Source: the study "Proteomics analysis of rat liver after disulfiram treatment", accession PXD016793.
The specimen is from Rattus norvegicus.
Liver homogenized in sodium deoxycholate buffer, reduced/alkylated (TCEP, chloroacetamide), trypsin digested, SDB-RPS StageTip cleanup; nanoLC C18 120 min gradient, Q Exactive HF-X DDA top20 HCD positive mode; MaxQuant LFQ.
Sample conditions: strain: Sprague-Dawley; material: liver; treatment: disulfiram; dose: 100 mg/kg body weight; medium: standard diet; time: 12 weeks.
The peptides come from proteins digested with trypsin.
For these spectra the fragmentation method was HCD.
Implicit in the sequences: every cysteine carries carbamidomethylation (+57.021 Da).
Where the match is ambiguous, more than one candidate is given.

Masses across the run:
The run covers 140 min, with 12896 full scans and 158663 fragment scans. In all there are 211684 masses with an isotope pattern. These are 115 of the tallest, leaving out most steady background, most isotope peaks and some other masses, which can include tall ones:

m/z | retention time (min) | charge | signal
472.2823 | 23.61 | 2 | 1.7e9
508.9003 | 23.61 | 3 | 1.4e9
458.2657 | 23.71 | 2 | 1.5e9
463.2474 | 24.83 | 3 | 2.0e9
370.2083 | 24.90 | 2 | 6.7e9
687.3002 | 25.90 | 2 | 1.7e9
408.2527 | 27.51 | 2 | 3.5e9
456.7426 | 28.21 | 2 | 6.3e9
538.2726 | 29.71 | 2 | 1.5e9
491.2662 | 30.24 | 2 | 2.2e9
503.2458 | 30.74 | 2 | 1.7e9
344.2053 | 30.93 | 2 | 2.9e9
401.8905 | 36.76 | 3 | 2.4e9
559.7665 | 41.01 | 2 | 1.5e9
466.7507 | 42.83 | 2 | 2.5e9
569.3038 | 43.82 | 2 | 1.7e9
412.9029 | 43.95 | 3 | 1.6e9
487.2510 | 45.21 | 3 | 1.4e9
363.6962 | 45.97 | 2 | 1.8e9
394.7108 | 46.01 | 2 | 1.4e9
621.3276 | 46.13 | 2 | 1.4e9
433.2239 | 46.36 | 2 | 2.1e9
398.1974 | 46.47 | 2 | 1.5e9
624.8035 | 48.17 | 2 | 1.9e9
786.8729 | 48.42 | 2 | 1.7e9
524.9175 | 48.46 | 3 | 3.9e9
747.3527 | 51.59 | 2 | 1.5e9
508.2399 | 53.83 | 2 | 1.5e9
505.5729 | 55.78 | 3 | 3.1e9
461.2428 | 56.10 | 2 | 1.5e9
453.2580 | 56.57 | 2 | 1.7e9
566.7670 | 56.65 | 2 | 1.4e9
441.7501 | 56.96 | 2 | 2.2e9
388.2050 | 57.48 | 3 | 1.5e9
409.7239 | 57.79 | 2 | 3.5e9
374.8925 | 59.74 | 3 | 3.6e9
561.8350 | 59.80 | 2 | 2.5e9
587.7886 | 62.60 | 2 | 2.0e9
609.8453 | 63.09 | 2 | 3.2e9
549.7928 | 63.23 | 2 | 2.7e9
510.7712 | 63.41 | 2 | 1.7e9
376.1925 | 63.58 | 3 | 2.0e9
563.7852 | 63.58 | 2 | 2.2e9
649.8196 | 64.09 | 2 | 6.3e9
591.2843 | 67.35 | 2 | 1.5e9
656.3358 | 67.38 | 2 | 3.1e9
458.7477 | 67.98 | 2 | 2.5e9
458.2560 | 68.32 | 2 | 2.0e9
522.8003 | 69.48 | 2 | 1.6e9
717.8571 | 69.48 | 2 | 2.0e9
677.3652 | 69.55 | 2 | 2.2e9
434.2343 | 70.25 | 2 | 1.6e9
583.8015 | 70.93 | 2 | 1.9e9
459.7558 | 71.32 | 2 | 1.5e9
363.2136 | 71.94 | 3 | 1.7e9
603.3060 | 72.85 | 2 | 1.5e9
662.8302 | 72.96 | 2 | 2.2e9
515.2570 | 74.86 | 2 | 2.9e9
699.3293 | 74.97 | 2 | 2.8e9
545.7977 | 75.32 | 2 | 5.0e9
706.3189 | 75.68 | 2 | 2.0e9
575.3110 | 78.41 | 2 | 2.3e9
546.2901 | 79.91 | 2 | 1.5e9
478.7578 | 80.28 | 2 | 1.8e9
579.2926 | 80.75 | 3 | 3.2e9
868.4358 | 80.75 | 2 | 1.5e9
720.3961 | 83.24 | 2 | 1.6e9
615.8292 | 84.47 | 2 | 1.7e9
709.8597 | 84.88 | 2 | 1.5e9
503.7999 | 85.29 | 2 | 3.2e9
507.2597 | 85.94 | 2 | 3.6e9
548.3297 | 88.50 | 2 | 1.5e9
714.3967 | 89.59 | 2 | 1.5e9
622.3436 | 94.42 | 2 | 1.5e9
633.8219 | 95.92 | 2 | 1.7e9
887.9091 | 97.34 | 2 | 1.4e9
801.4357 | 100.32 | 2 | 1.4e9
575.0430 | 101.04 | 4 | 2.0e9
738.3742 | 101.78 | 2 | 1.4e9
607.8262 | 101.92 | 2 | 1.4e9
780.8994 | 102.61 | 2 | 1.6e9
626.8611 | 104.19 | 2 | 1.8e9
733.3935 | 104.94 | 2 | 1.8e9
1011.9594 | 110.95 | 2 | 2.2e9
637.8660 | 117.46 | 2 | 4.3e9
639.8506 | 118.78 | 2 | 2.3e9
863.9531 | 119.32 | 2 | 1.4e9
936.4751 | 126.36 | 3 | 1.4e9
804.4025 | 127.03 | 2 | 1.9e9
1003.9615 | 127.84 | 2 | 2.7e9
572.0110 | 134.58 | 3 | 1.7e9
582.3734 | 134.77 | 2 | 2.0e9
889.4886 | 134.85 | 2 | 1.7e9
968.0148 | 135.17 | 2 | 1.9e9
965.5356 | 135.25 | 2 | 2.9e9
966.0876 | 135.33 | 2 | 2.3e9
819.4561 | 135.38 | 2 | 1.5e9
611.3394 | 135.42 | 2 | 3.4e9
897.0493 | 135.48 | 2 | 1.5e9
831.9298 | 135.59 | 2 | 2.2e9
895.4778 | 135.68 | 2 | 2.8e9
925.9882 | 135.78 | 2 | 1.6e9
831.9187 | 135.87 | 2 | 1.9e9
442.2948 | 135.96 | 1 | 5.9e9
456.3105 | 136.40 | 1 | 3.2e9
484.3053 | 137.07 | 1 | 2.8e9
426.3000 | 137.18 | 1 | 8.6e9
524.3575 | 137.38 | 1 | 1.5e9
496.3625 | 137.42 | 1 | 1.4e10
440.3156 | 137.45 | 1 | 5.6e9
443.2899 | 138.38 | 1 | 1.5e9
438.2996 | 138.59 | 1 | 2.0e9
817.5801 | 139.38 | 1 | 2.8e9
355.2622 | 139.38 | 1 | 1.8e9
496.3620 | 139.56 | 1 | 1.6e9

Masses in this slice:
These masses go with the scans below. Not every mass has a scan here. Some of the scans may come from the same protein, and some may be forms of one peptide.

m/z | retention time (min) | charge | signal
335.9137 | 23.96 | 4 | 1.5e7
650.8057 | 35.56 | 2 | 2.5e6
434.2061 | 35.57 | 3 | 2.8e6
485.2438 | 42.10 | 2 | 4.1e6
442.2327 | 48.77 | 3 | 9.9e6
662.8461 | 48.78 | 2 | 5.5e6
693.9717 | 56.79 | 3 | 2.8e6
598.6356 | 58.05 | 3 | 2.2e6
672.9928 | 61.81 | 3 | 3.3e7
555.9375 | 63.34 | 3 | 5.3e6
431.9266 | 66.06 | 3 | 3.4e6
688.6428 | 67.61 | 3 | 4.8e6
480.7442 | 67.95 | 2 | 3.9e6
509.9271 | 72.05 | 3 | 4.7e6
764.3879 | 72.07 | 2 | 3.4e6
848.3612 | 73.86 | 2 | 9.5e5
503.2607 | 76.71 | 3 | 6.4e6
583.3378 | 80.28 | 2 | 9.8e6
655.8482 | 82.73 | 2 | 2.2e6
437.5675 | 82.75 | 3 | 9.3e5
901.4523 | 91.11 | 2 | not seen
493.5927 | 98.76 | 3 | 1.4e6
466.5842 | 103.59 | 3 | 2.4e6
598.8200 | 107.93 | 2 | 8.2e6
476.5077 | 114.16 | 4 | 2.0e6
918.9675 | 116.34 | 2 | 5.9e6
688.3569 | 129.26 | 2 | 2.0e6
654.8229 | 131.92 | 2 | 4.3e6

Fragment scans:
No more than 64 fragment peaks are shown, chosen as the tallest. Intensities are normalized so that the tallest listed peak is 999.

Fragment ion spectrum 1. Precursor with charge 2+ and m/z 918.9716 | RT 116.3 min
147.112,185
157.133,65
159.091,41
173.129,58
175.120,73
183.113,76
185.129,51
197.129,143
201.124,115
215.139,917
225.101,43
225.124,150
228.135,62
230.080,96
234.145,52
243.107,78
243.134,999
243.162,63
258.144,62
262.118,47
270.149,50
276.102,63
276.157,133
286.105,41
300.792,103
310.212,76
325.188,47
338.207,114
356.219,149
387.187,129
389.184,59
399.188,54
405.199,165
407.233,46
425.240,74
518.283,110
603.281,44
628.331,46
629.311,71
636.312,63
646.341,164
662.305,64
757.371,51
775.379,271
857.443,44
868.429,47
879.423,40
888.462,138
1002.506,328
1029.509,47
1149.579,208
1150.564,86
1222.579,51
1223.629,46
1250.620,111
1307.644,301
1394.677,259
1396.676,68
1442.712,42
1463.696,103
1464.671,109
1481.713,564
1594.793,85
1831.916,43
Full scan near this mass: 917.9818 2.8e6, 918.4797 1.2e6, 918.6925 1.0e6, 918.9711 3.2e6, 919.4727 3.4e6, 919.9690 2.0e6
Leading candidate: ELISSGTFNIEQIEEK (very likely, 90%)
Matched peaks:
147.112 → y1
276.157 → y2
405.199 → y3
518.283 → y4
646.341 → y5
775.379 → y6
888.462 → y7
1002.506 → y8
1149.579 → y9
1250.620 → y10
1307.644 → y11
1394.677 → y12
1481.713 → y13
1594.793 → y14
243.134 → b2
356.219 → b3
258.144 → y2-H2O
387.187 → y3-H2O
628.331 → y5-H2O
629.311 → y5-NH3
757.371 → y6-H2O
1463.696 → y13-H2O
1464.671 → y13-NH3
225.124 → b2-H2O
338.207 → b3-H2O
425.240 → b4-H2O
215.139 → a2
173.129 → int(IS-CO)
183.113 → int(IS-H2O)
201.124 → int(IS)
228.135 → int(NI)
262.118 → int(FN)

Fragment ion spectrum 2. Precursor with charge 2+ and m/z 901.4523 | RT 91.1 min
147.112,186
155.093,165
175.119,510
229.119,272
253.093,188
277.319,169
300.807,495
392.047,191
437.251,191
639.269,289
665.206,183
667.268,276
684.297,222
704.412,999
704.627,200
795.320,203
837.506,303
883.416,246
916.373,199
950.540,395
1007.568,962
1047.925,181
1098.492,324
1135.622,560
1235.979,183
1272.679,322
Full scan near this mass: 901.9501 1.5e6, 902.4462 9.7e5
Leading candidate: VEADDHQGFVPAVYVR (very likely, 90%)
Matched peaks:
175.119 → y1
437.251 → y3
704.412 → y6
950.540 → y8
1007.568 → y9
1135.622 → y10
1272.679 → y11
229.119 → b2
667.268 → b6
795.320 → b7
1098.492 → b10
639.269 → a6
253.093 → int(DH)

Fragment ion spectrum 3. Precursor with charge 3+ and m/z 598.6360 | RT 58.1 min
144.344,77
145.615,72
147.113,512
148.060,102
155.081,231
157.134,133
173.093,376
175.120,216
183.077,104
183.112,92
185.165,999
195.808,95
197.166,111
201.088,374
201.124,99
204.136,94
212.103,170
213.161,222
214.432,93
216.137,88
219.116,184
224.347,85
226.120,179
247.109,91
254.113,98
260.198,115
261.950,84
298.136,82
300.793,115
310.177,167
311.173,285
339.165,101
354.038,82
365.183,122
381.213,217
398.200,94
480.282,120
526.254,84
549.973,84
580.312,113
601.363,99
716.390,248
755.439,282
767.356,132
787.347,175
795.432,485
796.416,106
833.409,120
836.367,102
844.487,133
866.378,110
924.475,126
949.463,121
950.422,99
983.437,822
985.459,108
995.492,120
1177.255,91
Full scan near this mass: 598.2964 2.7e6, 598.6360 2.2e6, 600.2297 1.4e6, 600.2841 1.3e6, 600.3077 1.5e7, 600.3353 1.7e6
Leading candidate: KLADDEDYKDVQNLK (near certain, 99%)
Matched peaks:
147.113 → y1
260.198 → y2
601.363 → y5
716.390 → y6
844.487 → y7
833.409 → y14++
787.347 → b7
950.422 → b8
526.254 → b5-NH3

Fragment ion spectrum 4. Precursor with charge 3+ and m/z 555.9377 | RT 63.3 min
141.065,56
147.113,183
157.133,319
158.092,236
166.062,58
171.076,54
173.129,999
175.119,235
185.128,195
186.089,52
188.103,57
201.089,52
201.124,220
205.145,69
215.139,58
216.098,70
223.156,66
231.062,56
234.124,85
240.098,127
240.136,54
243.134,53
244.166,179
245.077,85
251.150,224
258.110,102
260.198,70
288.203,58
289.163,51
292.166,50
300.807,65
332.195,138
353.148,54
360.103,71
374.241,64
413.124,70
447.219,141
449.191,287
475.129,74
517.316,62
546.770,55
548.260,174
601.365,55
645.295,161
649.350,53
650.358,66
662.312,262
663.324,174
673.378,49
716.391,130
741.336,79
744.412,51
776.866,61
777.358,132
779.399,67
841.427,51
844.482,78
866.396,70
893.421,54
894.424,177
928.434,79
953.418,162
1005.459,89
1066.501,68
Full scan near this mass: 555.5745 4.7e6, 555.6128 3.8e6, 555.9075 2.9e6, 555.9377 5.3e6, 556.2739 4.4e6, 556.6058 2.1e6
Compared with scan 3, this peptide measures about 128.09 Da lighter. The peaks in common include scan 3's y1, y2, y5, y6 and y7.
Leading candidate: LADDEDYKDVQNLK (near certain, 99%)
Matched peaks:
147.113 → y1
260.198 → y2
374.241 → y3
601.365 → y5
716.391 → y6
844.482 → y7
741.336 → y12++
776.866 → y13++
185.128 → b2
157.133 → a2

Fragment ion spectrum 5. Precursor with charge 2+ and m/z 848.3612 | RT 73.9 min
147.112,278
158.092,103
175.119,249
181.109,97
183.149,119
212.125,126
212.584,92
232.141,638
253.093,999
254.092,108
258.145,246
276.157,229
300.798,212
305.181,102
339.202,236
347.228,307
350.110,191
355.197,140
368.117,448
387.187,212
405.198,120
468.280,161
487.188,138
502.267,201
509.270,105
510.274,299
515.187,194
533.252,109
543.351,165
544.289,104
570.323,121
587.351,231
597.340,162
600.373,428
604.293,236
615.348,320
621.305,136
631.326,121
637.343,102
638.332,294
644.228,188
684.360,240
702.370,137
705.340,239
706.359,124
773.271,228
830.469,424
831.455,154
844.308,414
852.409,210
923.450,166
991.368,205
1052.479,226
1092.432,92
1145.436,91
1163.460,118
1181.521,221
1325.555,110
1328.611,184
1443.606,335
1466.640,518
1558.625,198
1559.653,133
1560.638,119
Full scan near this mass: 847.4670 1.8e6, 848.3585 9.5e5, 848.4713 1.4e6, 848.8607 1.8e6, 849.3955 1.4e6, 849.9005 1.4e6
Leading candidate: HDDFEEAFTAQEEK (near certain, 99%)
Matched peaks:
147.112 → y1
276.157 → y2
405.198 → y3
533.252 → y4
604.293 → y5
705.340 → y6
852.409 → y7
923.450 → y8
1052.479 → y9
1181.521 → y10
1328.611 → y11
1443.606 → y12
1558.625 → y13
253.093 → b2
368.117 → b3
515.187 → b4
644.228 → b5
773.271 → b6
844.308 → b7
991.368 → b8
1092.432 → b9
1163.460 → b10
258.145 → y2-H2O
387.187 → y3-H2O
350.110 → b3-H2O
487.188 → b8-H2O++
1145.436 → b10-H2O

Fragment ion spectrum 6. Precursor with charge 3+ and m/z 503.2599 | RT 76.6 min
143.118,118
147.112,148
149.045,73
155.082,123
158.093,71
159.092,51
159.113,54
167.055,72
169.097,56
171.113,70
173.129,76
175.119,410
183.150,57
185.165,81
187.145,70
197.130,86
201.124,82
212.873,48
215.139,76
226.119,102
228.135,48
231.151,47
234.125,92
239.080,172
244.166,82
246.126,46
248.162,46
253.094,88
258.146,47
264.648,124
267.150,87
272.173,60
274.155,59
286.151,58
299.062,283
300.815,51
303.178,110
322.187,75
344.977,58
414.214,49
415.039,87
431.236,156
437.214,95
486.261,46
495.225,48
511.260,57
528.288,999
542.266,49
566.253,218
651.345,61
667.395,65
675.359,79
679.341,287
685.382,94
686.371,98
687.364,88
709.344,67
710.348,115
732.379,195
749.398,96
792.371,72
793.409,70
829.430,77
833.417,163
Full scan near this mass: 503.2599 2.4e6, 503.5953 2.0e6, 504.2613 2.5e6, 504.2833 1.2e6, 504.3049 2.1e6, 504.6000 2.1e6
Leading candidate: LAHDELPGFPQQR (near certain, 99%)
Matched peaks:
175.119 → y1
303.178 → y2
431.236 → y3
528.288 → y4
264.648 → y4++
675.359 → y5
732.379 → y6
829.430 → y7
322.187 → b3
437.214 → b4
566.253 → b5
679.341 → b6
833.417 → b8
158.093 → y1-NH3
286.151 → y2-NH3
414.214 → y3-NH3
511.260 → y4-NH3
651.345 → a6
155.082 → int(PG)
226.119 → int(PQ)
253.094 → int(HD)

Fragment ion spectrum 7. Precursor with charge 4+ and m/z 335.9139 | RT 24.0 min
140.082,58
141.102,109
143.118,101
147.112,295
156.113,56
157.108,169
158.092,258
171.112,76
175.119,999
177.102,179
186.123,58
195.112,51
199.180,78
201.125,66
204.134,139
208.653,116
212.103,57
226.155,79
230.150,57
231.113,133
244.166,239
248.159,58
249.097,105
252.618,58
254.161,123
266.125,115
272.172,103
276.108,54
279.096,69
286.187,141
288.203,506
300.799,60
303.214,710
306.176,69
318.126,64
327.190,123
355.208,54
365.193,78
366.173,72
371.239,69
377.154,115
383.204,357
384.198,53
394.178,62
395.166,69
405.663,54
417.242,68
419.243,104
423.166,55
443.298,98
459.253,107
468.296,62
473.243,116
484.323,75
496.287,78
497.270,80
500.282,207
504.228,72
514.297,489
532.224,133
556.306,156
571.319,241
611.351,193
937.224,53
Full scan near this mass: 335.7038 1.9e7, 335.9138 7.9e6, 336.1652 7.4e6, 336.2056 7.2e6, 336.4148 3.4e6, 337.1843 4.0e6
Leading candidate: HQEHYDDIKR (near certain, 99%)
Matched peaks:
175.119 → y1
303.214 → y2
208.653 → y3++
266.125 → b2
395.166 → b3
532.224 → b4
405.663 → b6++
157.108 → y1-H2O
158.092 → y1-NH3
286.187 → y2-NH3
514.297 → y4-NH3
249.097 → b2-NH3
377.154 → b3-H2O
504.228 → a4

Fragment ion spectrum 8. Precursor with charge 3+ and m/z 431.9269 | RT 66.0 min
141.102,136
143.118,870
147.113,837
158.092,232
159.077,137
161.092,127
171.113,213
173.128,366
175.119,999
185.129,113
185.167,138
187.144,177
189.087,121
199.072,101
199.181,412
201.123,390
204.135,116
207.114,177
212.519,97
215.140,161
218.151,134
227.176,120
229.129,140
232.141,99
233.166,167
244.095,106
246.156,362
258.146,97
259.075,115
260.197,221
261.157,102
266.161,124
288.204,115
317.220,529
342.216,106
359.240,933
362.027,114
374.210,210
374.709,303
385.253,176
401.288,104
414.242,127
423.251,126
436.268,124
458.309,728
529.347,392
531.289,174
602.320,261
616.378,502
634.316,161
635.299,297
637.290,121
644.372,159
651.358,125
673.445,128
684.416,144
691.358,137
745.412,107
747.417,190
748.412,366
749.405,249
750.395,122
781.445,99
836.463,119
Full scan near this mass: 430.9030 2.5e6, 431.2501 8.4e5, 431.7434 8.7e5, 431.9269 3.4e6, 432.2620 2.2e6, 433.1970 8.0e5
Leading candidate: KHGLLESAVLAR (near certain, 99%)
Matched peaks:
175.119 → y1
246.156 → y2
359.240 → y3
458.309 → y4
529.347 → y5
616.378 → y6
266.161 → b2
436.268 → b4
836.463 → b8
158.092 → y1-NH3
229.129 → y2-NH3
342.216 → y3-NH3
747.417 → b7-H2O
374.210 → b7-H2O++
258.146 → int(SAV)

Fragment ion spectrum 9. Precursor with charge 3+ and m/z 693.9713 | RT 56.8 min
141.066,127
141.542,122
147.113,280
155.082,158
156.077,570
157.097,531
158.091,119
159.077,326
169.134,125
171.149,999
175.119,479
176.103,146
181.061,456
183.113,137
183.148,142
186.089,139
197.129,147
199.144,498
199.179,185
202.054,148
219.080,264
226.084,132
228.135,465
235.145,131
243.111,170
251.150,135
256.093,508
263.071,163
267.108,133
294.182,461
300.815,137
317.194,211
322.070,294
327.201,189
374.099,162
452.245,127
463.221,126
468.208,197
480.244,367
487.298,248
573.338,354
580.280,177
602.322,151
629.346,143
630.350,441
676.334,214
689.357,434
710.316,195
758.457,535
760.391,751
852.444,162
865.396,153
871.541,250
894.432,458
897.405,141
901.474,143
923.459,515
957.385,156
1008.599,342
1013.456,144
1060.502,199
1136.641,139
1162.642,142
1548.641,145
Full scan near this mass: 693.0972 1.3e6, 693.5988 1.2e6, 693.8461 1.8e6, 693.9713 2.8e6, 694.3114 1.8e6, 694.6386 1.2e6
Leading candidate: TGQDM(ox)IENDHYASDAVAAR (near certain, 99%)
Matched peaks:
175.119 → y1
317.194 → y3
487.298 → y5
602.322 → y6
689.357 → y7
760.391 → y8
923.459 → y9
1060.502 → y10
897.405 → y16++
159.077 → b2
158.091 → y1-NH3
865.396 → y16-CH4SO++
141.066 → b2-H2O

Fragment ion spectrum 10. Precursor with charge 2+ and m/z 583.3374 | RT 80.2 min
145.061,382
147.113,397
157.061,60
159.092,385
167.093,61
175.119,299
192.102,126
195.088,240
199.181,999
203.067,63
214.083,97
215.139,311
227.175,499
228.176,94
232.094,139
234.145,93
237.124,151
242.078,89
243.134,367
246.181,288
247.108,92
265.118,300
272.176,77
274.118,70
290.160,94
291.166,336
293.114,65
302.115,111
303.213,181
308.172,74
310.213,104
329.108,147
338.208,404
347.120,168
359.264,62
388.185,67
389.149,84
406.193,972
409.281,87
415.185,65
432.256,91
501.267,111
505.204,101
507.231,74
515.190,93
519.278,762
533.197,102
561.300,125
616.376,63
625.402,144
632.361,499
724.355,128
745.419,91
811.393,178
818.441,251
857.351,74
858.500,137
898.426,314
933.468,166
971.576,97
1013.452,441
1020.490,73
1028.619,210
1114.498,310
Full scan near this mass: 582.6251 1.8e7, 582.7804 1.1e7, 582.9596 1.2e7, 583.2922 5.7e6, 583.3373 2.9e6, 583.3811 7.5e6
Compared with scan 8, the neutral mass is about 128.10 Da lighter. The peaks in common include that scan's y1 and y6. Shifted by that mass: that scan's b4 to 308.172 (b3 here).
Leading candidate: HGLLESAVLAR (very likely, 90%)
Matched peaks:
175.119 → y1
616.376 → y6
745.419 → y7
858.500 → y8
971.576 → y9
1028.619 → y10
195.088 → b2
308.172 → b3
290.160 → b3-H2O
167.093 → a2
Apparently also in the isolation window: LLLEYTDSSYEEKR (3+), giving b2 227.175, y2 303.213, y3 432.256, y4 561.300, b5 632.361, y6 811.393, y7 898.426, y8 1013.452, y9 1114.498

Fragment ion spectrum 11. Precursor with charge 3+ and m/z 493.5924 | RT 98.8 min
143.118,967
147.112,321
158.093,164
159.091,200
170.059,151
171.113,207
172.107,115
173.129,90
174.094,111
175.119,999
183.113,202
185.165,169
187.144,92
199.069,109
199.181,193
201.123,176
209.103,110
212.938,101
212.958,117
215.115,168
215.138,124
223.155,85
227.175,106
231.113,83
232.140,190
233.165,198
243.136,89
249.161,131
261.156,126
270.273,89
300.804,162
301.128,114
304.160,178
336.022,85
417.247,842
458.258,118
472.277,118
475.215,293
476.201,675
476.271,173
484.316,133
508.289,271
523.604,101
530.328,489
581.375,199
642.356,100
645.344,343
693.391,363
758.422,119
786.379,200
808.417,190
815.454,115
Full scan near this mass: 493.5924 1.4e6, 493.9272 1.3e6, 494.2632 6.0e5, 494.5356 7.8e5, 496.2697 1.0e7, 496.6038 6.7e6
Leading candidate: LKENWDYLLER (near certain, 99%)
Matched peaks:
175.119 → y1
304.160 → y2
417.247 → y3
530.328 → y4
693.391 → y5
808.417 → y6
243.136 → b4++
786.379 → b6
158.093 → y1-NH3
159.091 → W immonium

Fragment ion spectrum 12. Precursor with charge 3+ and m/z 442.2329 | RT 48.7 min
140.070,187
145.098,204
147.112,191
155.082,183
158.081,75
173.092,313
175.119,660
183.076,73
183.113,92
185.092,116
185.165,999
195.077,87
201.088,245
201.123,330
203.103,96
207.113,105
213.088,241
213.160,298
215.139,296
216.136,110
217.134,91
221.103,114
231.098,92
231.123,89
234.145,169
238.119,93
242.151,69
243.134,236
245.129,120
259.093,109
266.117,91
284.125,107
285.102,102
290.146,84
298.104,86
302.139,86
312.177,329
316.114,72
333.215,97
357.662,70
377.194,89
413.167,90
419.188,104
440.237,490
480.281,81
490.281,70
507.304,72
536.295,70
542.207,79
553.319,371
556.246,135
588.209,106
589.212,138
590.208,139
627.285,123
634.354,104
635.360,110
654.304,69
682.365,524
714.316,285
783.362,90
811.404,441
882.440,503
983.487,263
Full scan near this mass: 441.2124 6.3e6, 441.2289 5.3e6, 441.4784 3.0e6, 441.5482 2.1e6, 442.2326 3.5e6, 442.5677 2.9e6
Leading candidate: VLETAEEIQHR (near certain, 99%)
Matched peaks:
175.119 → y1
312.177 → y2
440.237 → y3
553.319 → y4
682.365 → y5
811.404 → y6
882.440 → y7
983.487 → y8
213.160 → b2
536.295 → y4-NH3
185.165 → a2
145.098 → int(TA-CO)
155.082 → int(TA-H2O)
173.092 → int(TA)
183.076 → int(AE-H2O)
201.088 → int(AE)
203.103 → int(ET-CO)
213.088 → int(ET-H2O)
215.139 → int(LE-CO)
231.098 → int(ET)
242.151 → int(IQ)
243.134 → int(LE)
259.093 → int(EE)

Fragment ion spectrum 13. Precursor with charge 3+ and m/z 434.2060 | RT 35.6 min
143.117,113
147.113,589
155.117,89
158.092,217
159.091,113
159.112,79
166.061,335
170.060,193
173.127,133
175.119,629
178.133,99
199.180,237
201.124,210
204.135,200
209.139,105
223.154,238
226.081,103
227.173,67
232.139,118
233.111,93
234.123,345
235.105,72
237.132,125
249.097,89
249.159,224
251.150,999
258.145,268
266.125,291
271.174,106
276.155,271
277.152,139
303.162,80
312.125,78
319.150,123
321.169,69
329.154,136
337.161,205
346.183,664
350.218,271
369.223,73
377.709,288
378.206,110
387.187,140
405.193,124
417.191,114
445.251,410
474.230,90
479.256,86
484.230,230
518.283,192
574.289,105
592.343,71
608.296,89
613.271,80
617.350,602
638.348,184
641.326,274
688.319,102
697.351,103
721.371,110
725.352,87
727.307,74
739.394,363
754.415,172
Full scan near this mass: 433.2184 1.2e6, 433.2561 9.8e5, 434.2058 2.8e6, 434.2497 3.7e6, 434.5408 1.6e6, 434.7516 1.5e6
Leading candidate: HQAFENEVNGR (near certain, 99%)
Matched peaks:
175.119 → y1
232.139 → y2
346.183 → y3
445.251 → y4
574.289 → y5
266.125 → b2
337.161 → b3
484.230 → b4
613.271 → b5
727.307 → b6
158.092 → y1-NH3
329.154 → y3-NH3
249.097 → b2-NH3
319.150 → b3-H2O

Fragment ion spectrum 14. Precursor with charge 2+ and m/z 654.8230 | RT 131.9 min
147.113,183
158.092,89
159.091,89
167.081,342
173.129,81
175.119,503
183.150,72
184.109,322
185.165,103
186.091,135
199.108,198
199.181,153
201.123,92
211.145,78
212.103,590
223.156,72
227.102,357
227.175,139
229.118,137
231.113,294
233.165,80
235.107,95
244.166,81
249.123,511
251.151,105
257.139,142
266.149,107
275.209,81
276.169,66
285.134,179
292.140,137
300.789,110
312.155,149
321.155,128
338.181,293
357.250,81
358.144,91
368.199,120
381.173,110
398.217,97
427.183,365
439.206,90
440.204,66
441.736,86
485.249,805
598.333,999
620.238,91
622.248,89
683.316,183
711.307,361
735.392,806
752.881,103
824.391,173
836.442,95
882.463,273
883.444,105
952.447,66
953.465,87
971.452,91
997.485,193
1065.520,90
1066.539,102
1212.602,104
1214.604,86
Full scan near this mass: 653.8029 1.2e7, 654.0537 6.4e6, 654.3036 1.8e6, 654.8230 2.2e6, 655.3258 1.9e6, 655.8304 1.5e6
Leading candidate: (pyro)-QSLDFHLFYR (near certain, 99%)
Matched peaks:
175.119 → y1
338.181 → y2
485.249 → y3
598.333 → y4
735.392 → y5
368.199 → y5++
882.463 → y6
441.736 → y6++
997.485 → y7
312.155 → b3
427.183 → b4
711.307 → b6
824.391 → b7
971.452 → b8
158.092 → y1-NH3
321.155 → y2-NH3
683.316 → a6
173.129 → int(SL-CO)
201.123 → int(SL)
223.156 → int(HL-CO)
229.118 → int(LD)
251.151 → int(HL)
257.139 → int(FH-CO)
285.134 → int(FH)
398.217 → int(FHL)

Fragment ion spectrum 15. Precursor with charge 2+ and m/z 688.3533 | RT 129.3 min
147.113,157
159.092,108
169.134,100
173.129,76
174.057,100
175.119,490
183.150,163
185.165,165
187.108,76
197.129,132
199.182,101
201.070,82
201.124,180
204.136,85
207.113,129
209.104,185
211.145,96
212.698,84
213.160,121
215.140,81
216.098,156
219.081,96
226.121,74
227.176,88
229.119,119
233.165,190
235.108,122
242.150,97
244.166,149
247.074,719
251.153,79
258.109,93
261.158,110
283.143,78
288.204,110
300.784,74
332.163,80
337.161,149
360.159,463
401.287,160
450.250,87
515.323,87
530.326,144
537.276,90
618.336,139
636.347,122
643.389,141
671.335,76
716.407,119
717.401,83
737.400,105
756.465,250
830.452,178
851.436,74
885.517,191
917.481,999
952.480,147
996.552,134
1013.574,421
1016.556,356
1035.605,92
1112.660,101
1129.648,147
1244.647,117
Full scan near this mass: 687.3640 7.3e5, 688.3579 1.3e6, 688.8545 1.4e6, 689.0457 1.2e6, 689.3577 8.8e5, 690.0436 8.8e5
Leading candidate: MDLVSNWELIR (near certain, 99%)
Matched peaks:
175.119 → y1
288.204 → y2
401.287 → y3
530.326 → y4
716.407 → y5
830.452 → y6
917.481 → y7
1016.556 → y8
1129.648 → y9
1244.647 → y10
247.074 → b2
360.159 → b3
219.081 → a2
332.163 → a3
185.165 → int(LV-CO)
187.108 → int(VS)
199.182 → int(LI-CO)
201.124 → int(DL-CO)
213.160 → int(LV)
227.176 → int(LI)
229.119 → int(DL)
159.092 → W immonium

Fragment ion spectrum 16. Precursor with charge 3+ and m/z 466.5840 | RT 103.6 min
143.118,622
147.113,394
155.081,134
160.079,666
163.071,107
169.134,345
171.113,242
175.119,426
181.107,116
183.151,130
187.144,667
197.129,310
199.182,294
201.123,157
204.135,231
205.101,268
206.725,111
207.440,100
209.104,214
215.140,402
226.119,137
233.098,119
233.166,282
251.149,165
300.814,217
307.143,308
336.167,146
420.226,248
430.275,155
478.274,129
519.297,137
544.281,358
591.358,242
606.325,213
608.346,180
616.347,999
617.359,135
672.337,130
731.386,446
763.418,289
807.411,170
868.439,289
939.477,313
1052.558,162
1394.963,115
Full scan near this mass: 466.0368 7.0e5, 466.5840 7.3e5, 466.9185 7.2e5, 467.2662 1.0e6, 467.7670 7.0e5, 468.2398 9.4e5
Leading candidate: MTILAHDWAALR (near certain, 99%)
Matched peaks:
175.119 → y1
430.275 → y4
616.347 → y5
731.386 → y6
868.439 → y7
939.477 → y8
1052.558 → y9
233.098 → b2
205.101 → a2

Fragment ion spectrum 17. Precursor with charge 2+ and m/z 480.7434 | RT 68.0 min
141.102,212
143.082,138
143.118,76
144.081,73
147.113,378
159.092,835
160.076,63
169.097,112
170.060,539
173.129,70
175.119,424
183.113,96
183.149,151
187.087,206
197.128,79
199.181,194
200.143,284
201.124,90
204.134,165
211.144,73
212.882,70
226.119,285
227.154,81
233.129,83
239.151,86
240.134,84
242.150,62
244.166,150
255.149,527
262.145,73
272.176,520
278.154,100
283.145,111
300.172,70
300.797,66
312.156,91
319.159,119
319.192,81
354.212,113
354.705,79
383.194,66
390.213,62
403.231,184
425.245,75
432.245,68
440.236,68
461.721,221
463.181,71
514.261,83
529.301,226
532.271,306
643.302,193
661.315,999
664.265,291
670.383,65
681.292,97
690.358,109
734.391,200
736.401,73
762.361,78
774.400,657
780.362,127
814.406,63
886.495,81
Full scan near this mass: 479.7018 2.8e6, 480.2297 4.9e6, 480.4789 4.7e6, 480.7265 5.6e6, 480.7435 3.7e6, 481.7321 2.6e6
Leading candidate: WLEEVER (near certain, 99%)
Matched peaks:
175.119 → y1
403.231 → y3
532.271 → y4
661.315 → y5
774.400 → y6
300.172 → b2
514.261 → y4-H2O
643.302 → y5-H2O
272.176 → a2
159.092 → W immonium

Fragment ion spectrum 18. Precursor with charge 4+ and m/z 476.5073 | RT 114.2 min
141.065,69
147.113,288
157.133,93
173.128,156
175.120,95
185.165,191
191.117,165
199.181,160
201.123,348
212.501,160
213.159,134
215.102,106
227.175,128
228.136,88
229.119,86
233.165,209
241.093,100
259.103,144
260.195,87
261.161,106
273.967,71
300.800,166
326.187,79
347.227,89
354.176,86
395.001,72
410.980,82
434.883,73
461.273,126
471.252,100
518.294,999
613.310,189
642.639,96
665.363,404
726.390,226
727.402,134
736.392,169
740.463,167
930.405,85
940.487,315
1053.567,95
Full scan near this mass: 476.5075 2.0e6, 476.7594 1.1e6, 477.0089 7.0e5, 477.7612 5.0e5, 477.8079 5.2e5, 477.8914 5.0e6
Leading candidate: KHEAFLVDLNAFGNSIK (near certain, 99%)
Matched peaks:
147.113 → y1
260.195 → y2
347.227 → y3
461.273 → y4
518.294 → y5
665.363 → y6
736.392 → y7
613.310 → b5
726.390 → b6
940.487 → b8
1053.567 → b9
173.128 → int(SI-CO)
185.165 → int(LV-CO)
201.123 → int(SI)
213.159 → int(LV)
215.102 → int(VD)
228.136 → int(LN)
229.119 → int(DL)
233.165 → int(FL-CO)
241.093 → int(GNS-H2O)
259.103 → int(GNS)
261.161 → int(FL)

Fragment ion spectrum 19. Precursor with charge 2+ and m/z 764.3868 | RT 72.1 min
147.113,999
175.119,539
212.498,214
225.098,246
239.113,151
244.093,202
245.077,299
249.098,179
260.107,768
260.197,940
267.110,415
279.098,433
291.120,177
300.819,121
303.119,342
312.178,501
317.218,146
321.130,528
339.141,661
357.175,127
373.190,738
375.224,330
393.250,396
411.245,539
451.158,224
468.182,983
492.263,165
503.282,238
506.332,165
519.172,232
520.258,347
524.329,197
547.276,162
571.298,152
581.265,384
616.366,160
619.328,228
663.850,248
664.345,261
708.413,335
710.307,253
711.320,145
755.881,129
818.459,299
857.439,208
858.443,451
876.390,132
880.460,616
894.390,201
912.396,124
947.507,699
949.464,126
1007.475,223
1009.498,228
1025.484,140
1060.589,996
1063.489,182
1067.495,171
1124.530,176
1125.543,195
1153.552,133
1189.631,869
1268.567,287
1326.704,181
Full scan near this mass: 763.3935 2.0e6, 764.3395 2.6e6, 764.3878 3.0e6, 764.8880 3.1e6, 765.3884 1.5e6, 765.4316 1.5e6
Leading candidate: NSHEIETTLQDIK (near certain, 99%)
Matched peaks:
147.113 → y1
260.197 → y2
375.224 → y3
503.282 → y4
616.366 → y5
818.459 → y7
947.507 → y8
1060.589 → y9
1189.631 → y10
1326.704 → y11
663.850 → y11++
339.141 → b3
468.182 → b4
581.265 → b5
710.307 → b6
912.396 → b8
1025.484 → b9
1153.552 → b10
1268.567 → b11
321.130 → b3-H2O
451.158 → b4-NH3
894.390 → b8-H2O
1007.475 → b9-H2O
755.881 → precursor-NH3++
225.098 → int(SH)
239.113 → int(HE-CO)
244.093 → int(QD)
249.098 → int(HE-H2O)
267.110 → int(HE)
357.175 → int(LQD)

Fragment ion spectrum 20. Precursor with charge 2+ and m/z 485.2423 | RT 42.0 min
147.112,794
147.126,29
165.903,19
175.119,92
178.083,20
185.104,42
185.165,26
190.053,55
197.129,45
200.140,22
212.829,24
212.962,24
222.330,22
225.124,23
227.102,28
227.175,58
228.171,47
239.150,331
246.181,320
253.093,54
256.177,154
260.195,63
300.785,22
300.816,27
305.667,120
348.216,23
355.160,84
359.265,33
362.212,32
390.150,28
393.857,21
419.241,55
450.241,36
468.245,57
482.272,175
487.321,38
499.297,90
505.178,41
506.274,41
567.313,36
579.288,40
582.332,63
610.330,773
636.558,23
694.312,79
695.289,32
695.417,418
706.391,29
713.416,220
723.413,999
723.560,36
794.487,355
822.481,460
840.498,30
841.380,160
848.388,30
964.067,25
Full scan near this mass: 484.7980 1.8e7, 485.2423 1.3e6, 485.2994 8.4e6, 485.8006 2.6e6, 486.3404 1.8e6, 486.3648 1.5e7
Leading candidate: no reliable match

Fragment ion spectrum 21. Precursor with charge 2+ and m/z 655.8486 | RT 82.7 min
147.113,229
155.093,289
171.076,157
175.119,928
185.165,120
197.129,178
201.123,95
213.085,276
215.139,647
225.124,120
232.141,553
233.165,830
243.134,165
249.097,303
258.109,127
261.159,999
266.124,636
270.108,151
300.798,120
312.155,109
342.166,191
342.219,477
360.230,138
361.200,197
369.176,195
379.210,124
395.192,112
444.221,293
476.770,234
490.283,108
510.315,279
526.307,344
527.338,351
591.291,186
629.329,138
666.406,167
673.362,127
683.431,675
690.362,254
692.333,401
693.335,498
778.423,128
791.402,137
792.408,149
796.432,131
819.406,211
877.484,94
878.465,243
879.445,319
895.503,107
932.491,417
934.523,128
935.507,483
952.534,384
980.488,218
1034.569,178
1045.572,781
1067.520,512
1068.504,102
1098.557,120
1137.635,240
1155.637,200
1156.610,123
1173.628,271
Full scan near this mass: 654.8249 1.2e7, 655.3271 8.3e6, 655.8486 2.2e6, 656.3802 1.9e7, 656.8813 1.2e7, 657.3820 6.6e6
Leading candidate: HQLLEAEMLAR (near certain, 99%)
Matched peaks:
175.119 → y1
490.283 → y4
690.362 → y6
819.406 → y7
932.491 → y8
1045.572 → y9
1173.628 → y10
266.124 → b2
379.210 → b3
342.219 → y3-NH3
1155.637 → y10-H2O
1156.610 → y10-NH3
249.097 → b2-NH3
361.200 → b3-H2O

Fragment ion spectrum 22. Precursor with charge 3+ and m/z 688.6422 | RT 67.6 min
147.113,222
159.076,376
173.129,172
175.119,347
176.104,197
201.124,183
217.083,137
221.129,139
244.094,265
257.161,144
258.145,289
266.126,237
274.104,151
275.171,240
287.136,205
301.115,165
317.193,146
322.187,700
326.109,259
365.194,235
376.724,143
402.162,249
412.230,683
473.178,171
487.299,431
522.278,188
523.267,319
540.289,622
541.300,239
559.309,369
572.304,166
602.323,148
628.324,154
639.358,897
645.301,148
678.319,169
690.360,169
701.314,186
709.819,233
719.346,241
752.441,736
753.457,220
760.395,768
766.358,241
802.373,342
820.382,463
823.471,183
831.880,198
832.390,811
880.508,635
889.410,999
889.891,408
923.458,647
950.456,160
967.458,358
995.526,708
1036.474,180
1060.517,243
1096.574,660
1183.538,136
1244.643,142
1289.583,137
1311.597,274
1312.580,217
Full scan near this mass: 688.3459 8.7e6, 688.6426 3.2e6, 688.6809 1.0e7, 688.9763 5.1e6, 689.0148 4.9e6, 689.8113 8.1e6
Compared with scan 9, the neutral mass is about 15.99 Da lighter. Recurring here: that scan's b2, y1, y3, y5, y6, y8, y9 and y10.
Leading candidate: TGQDMIENDHYASDAVAAR (near certain, 99%)
Matched peaks:
175.119 → y1
317.193 → y3
487.299 → y5
602.323 → y6
760.395 → y8
923.458 → y9
1060.517 → y10
1289.583 → y12
645.301 → y12++
709.819 → y13++
766.358 → y14++
831.880 → y15++
159.076 → b2
287.136 → b3
402.162 → b4
274.104 → int(ASD)
301.115 → int(GQD)

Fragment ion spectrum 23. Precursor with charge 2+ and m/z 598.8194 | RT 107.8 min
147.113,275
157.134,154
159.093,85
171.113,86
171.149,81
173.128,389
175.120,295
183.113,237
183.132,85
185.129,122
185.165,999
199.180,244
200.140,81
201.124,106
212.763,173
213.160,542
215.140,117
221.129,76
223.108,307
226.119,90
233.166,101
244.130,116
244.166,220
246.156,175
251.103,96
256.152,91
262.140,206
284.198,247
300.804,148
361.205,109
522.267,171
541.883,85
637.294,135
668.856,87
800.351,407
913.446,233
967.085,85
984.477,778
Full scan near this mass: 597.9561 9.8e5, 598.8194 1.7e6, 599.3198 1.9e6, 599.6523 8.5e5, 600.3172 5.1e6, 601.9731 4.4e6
Leading candidate: VIALYDFEAR (near certain, 99%)
Matched peaks:
175.120 → y1
246.156 → y2
522.267 → y4
637.294 → y5
800.351 → y6
913.446 → y7
984.477 → y8
213.160 → b2
284.198 → b3
185.165 → a2
157.134 → int(IA-CO)
185.129 → int(IA)

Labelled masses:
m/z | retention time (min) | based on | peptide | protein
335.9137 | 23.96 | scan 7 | HQEHYDDIKR | Spta1
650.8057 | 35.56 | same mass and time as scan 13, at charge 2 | HQAFENEVNGR | Spta1
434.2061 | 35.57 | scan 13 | HQAFENEVNGR | Spta1
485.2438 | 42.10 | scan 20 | not assigned | -
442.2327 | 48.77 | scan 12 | VLETAEEIQHR | Spta1
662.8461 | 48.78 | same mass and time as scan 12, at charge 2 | VLETAEEIQHR | Spta1
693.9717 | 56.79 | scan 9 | TGQDM(ox)IENDHYASDAVAAR | Spta1
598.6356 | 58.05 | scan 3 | KLADDEDYKDVQNLK | Spta1
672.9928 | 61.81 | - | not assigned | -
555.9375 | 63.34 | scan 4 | LADDEDYKDVQNLK | Spta1
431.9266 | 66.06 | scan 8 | KHGLLESAVLAR | Spta1
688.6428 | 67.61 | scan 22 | TGQDMIENDHYASDAVAAR | Spta1
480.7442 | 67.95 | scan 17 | WLEEVER | Spta1
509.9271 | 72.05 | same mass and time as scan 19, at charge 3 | NSHEIETTLQDIK | Spta1
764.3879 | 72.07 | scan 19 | NSHEIETTLQDIK | Spta1
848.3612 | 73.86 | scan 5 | HDDFEEAFTAQEEK | Spta1
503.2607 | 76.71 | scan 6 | LAHDELPGFPQQR | Spta1
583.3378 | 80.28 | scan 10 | HGLLESAVLAR | Spta1
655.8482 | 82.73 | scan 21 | HQLLEAEMLAR | Spta1
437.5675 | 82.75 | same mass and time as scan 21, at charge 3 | HQLLEAEMLAR | Spta1
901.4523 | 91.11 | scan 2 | VEADDHQGFVPAVYVR | Spta1
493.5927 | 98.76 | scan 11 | LKENWDYLLER | Spta1
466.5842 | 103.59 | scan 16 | MTILAHDWAALR | Spta1
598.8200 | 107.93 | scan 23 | VIALYDFEAR | Spta1
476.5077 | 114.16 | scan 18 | KHEAFLVDLNAFGNSIK | Spta1
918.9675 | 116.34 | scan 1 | ELISSGTFNIEQIEEK | Spta1
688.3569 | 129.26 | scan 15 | MDLVSNWELIR | Spta1
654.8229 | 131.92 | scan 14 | (pyro)-QSLDFHLFYR | Spta1

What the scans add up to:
- Scans 1, 2, 3, 4, 5, 6, 7, 8, 9, 10, 11, 12, 13, 14, 15, 16, 17, 18, 19, 21, 22 and 23: 21 peptides of Spectrin alpha chain, erythrocytic 1 (Spta1, D4A678). These scans cover residues 16-26, 344-354, 449-460, 472-481, 516-529, 601-615, 641-659, 700-706, 726-737, 938-954, 980-989, 1015-1030, 1032-1044, 1329-1338, 1360-1372, 1539-1549, 1583-1593, 1647-1657 and 1670-1685 of its 2415 residues.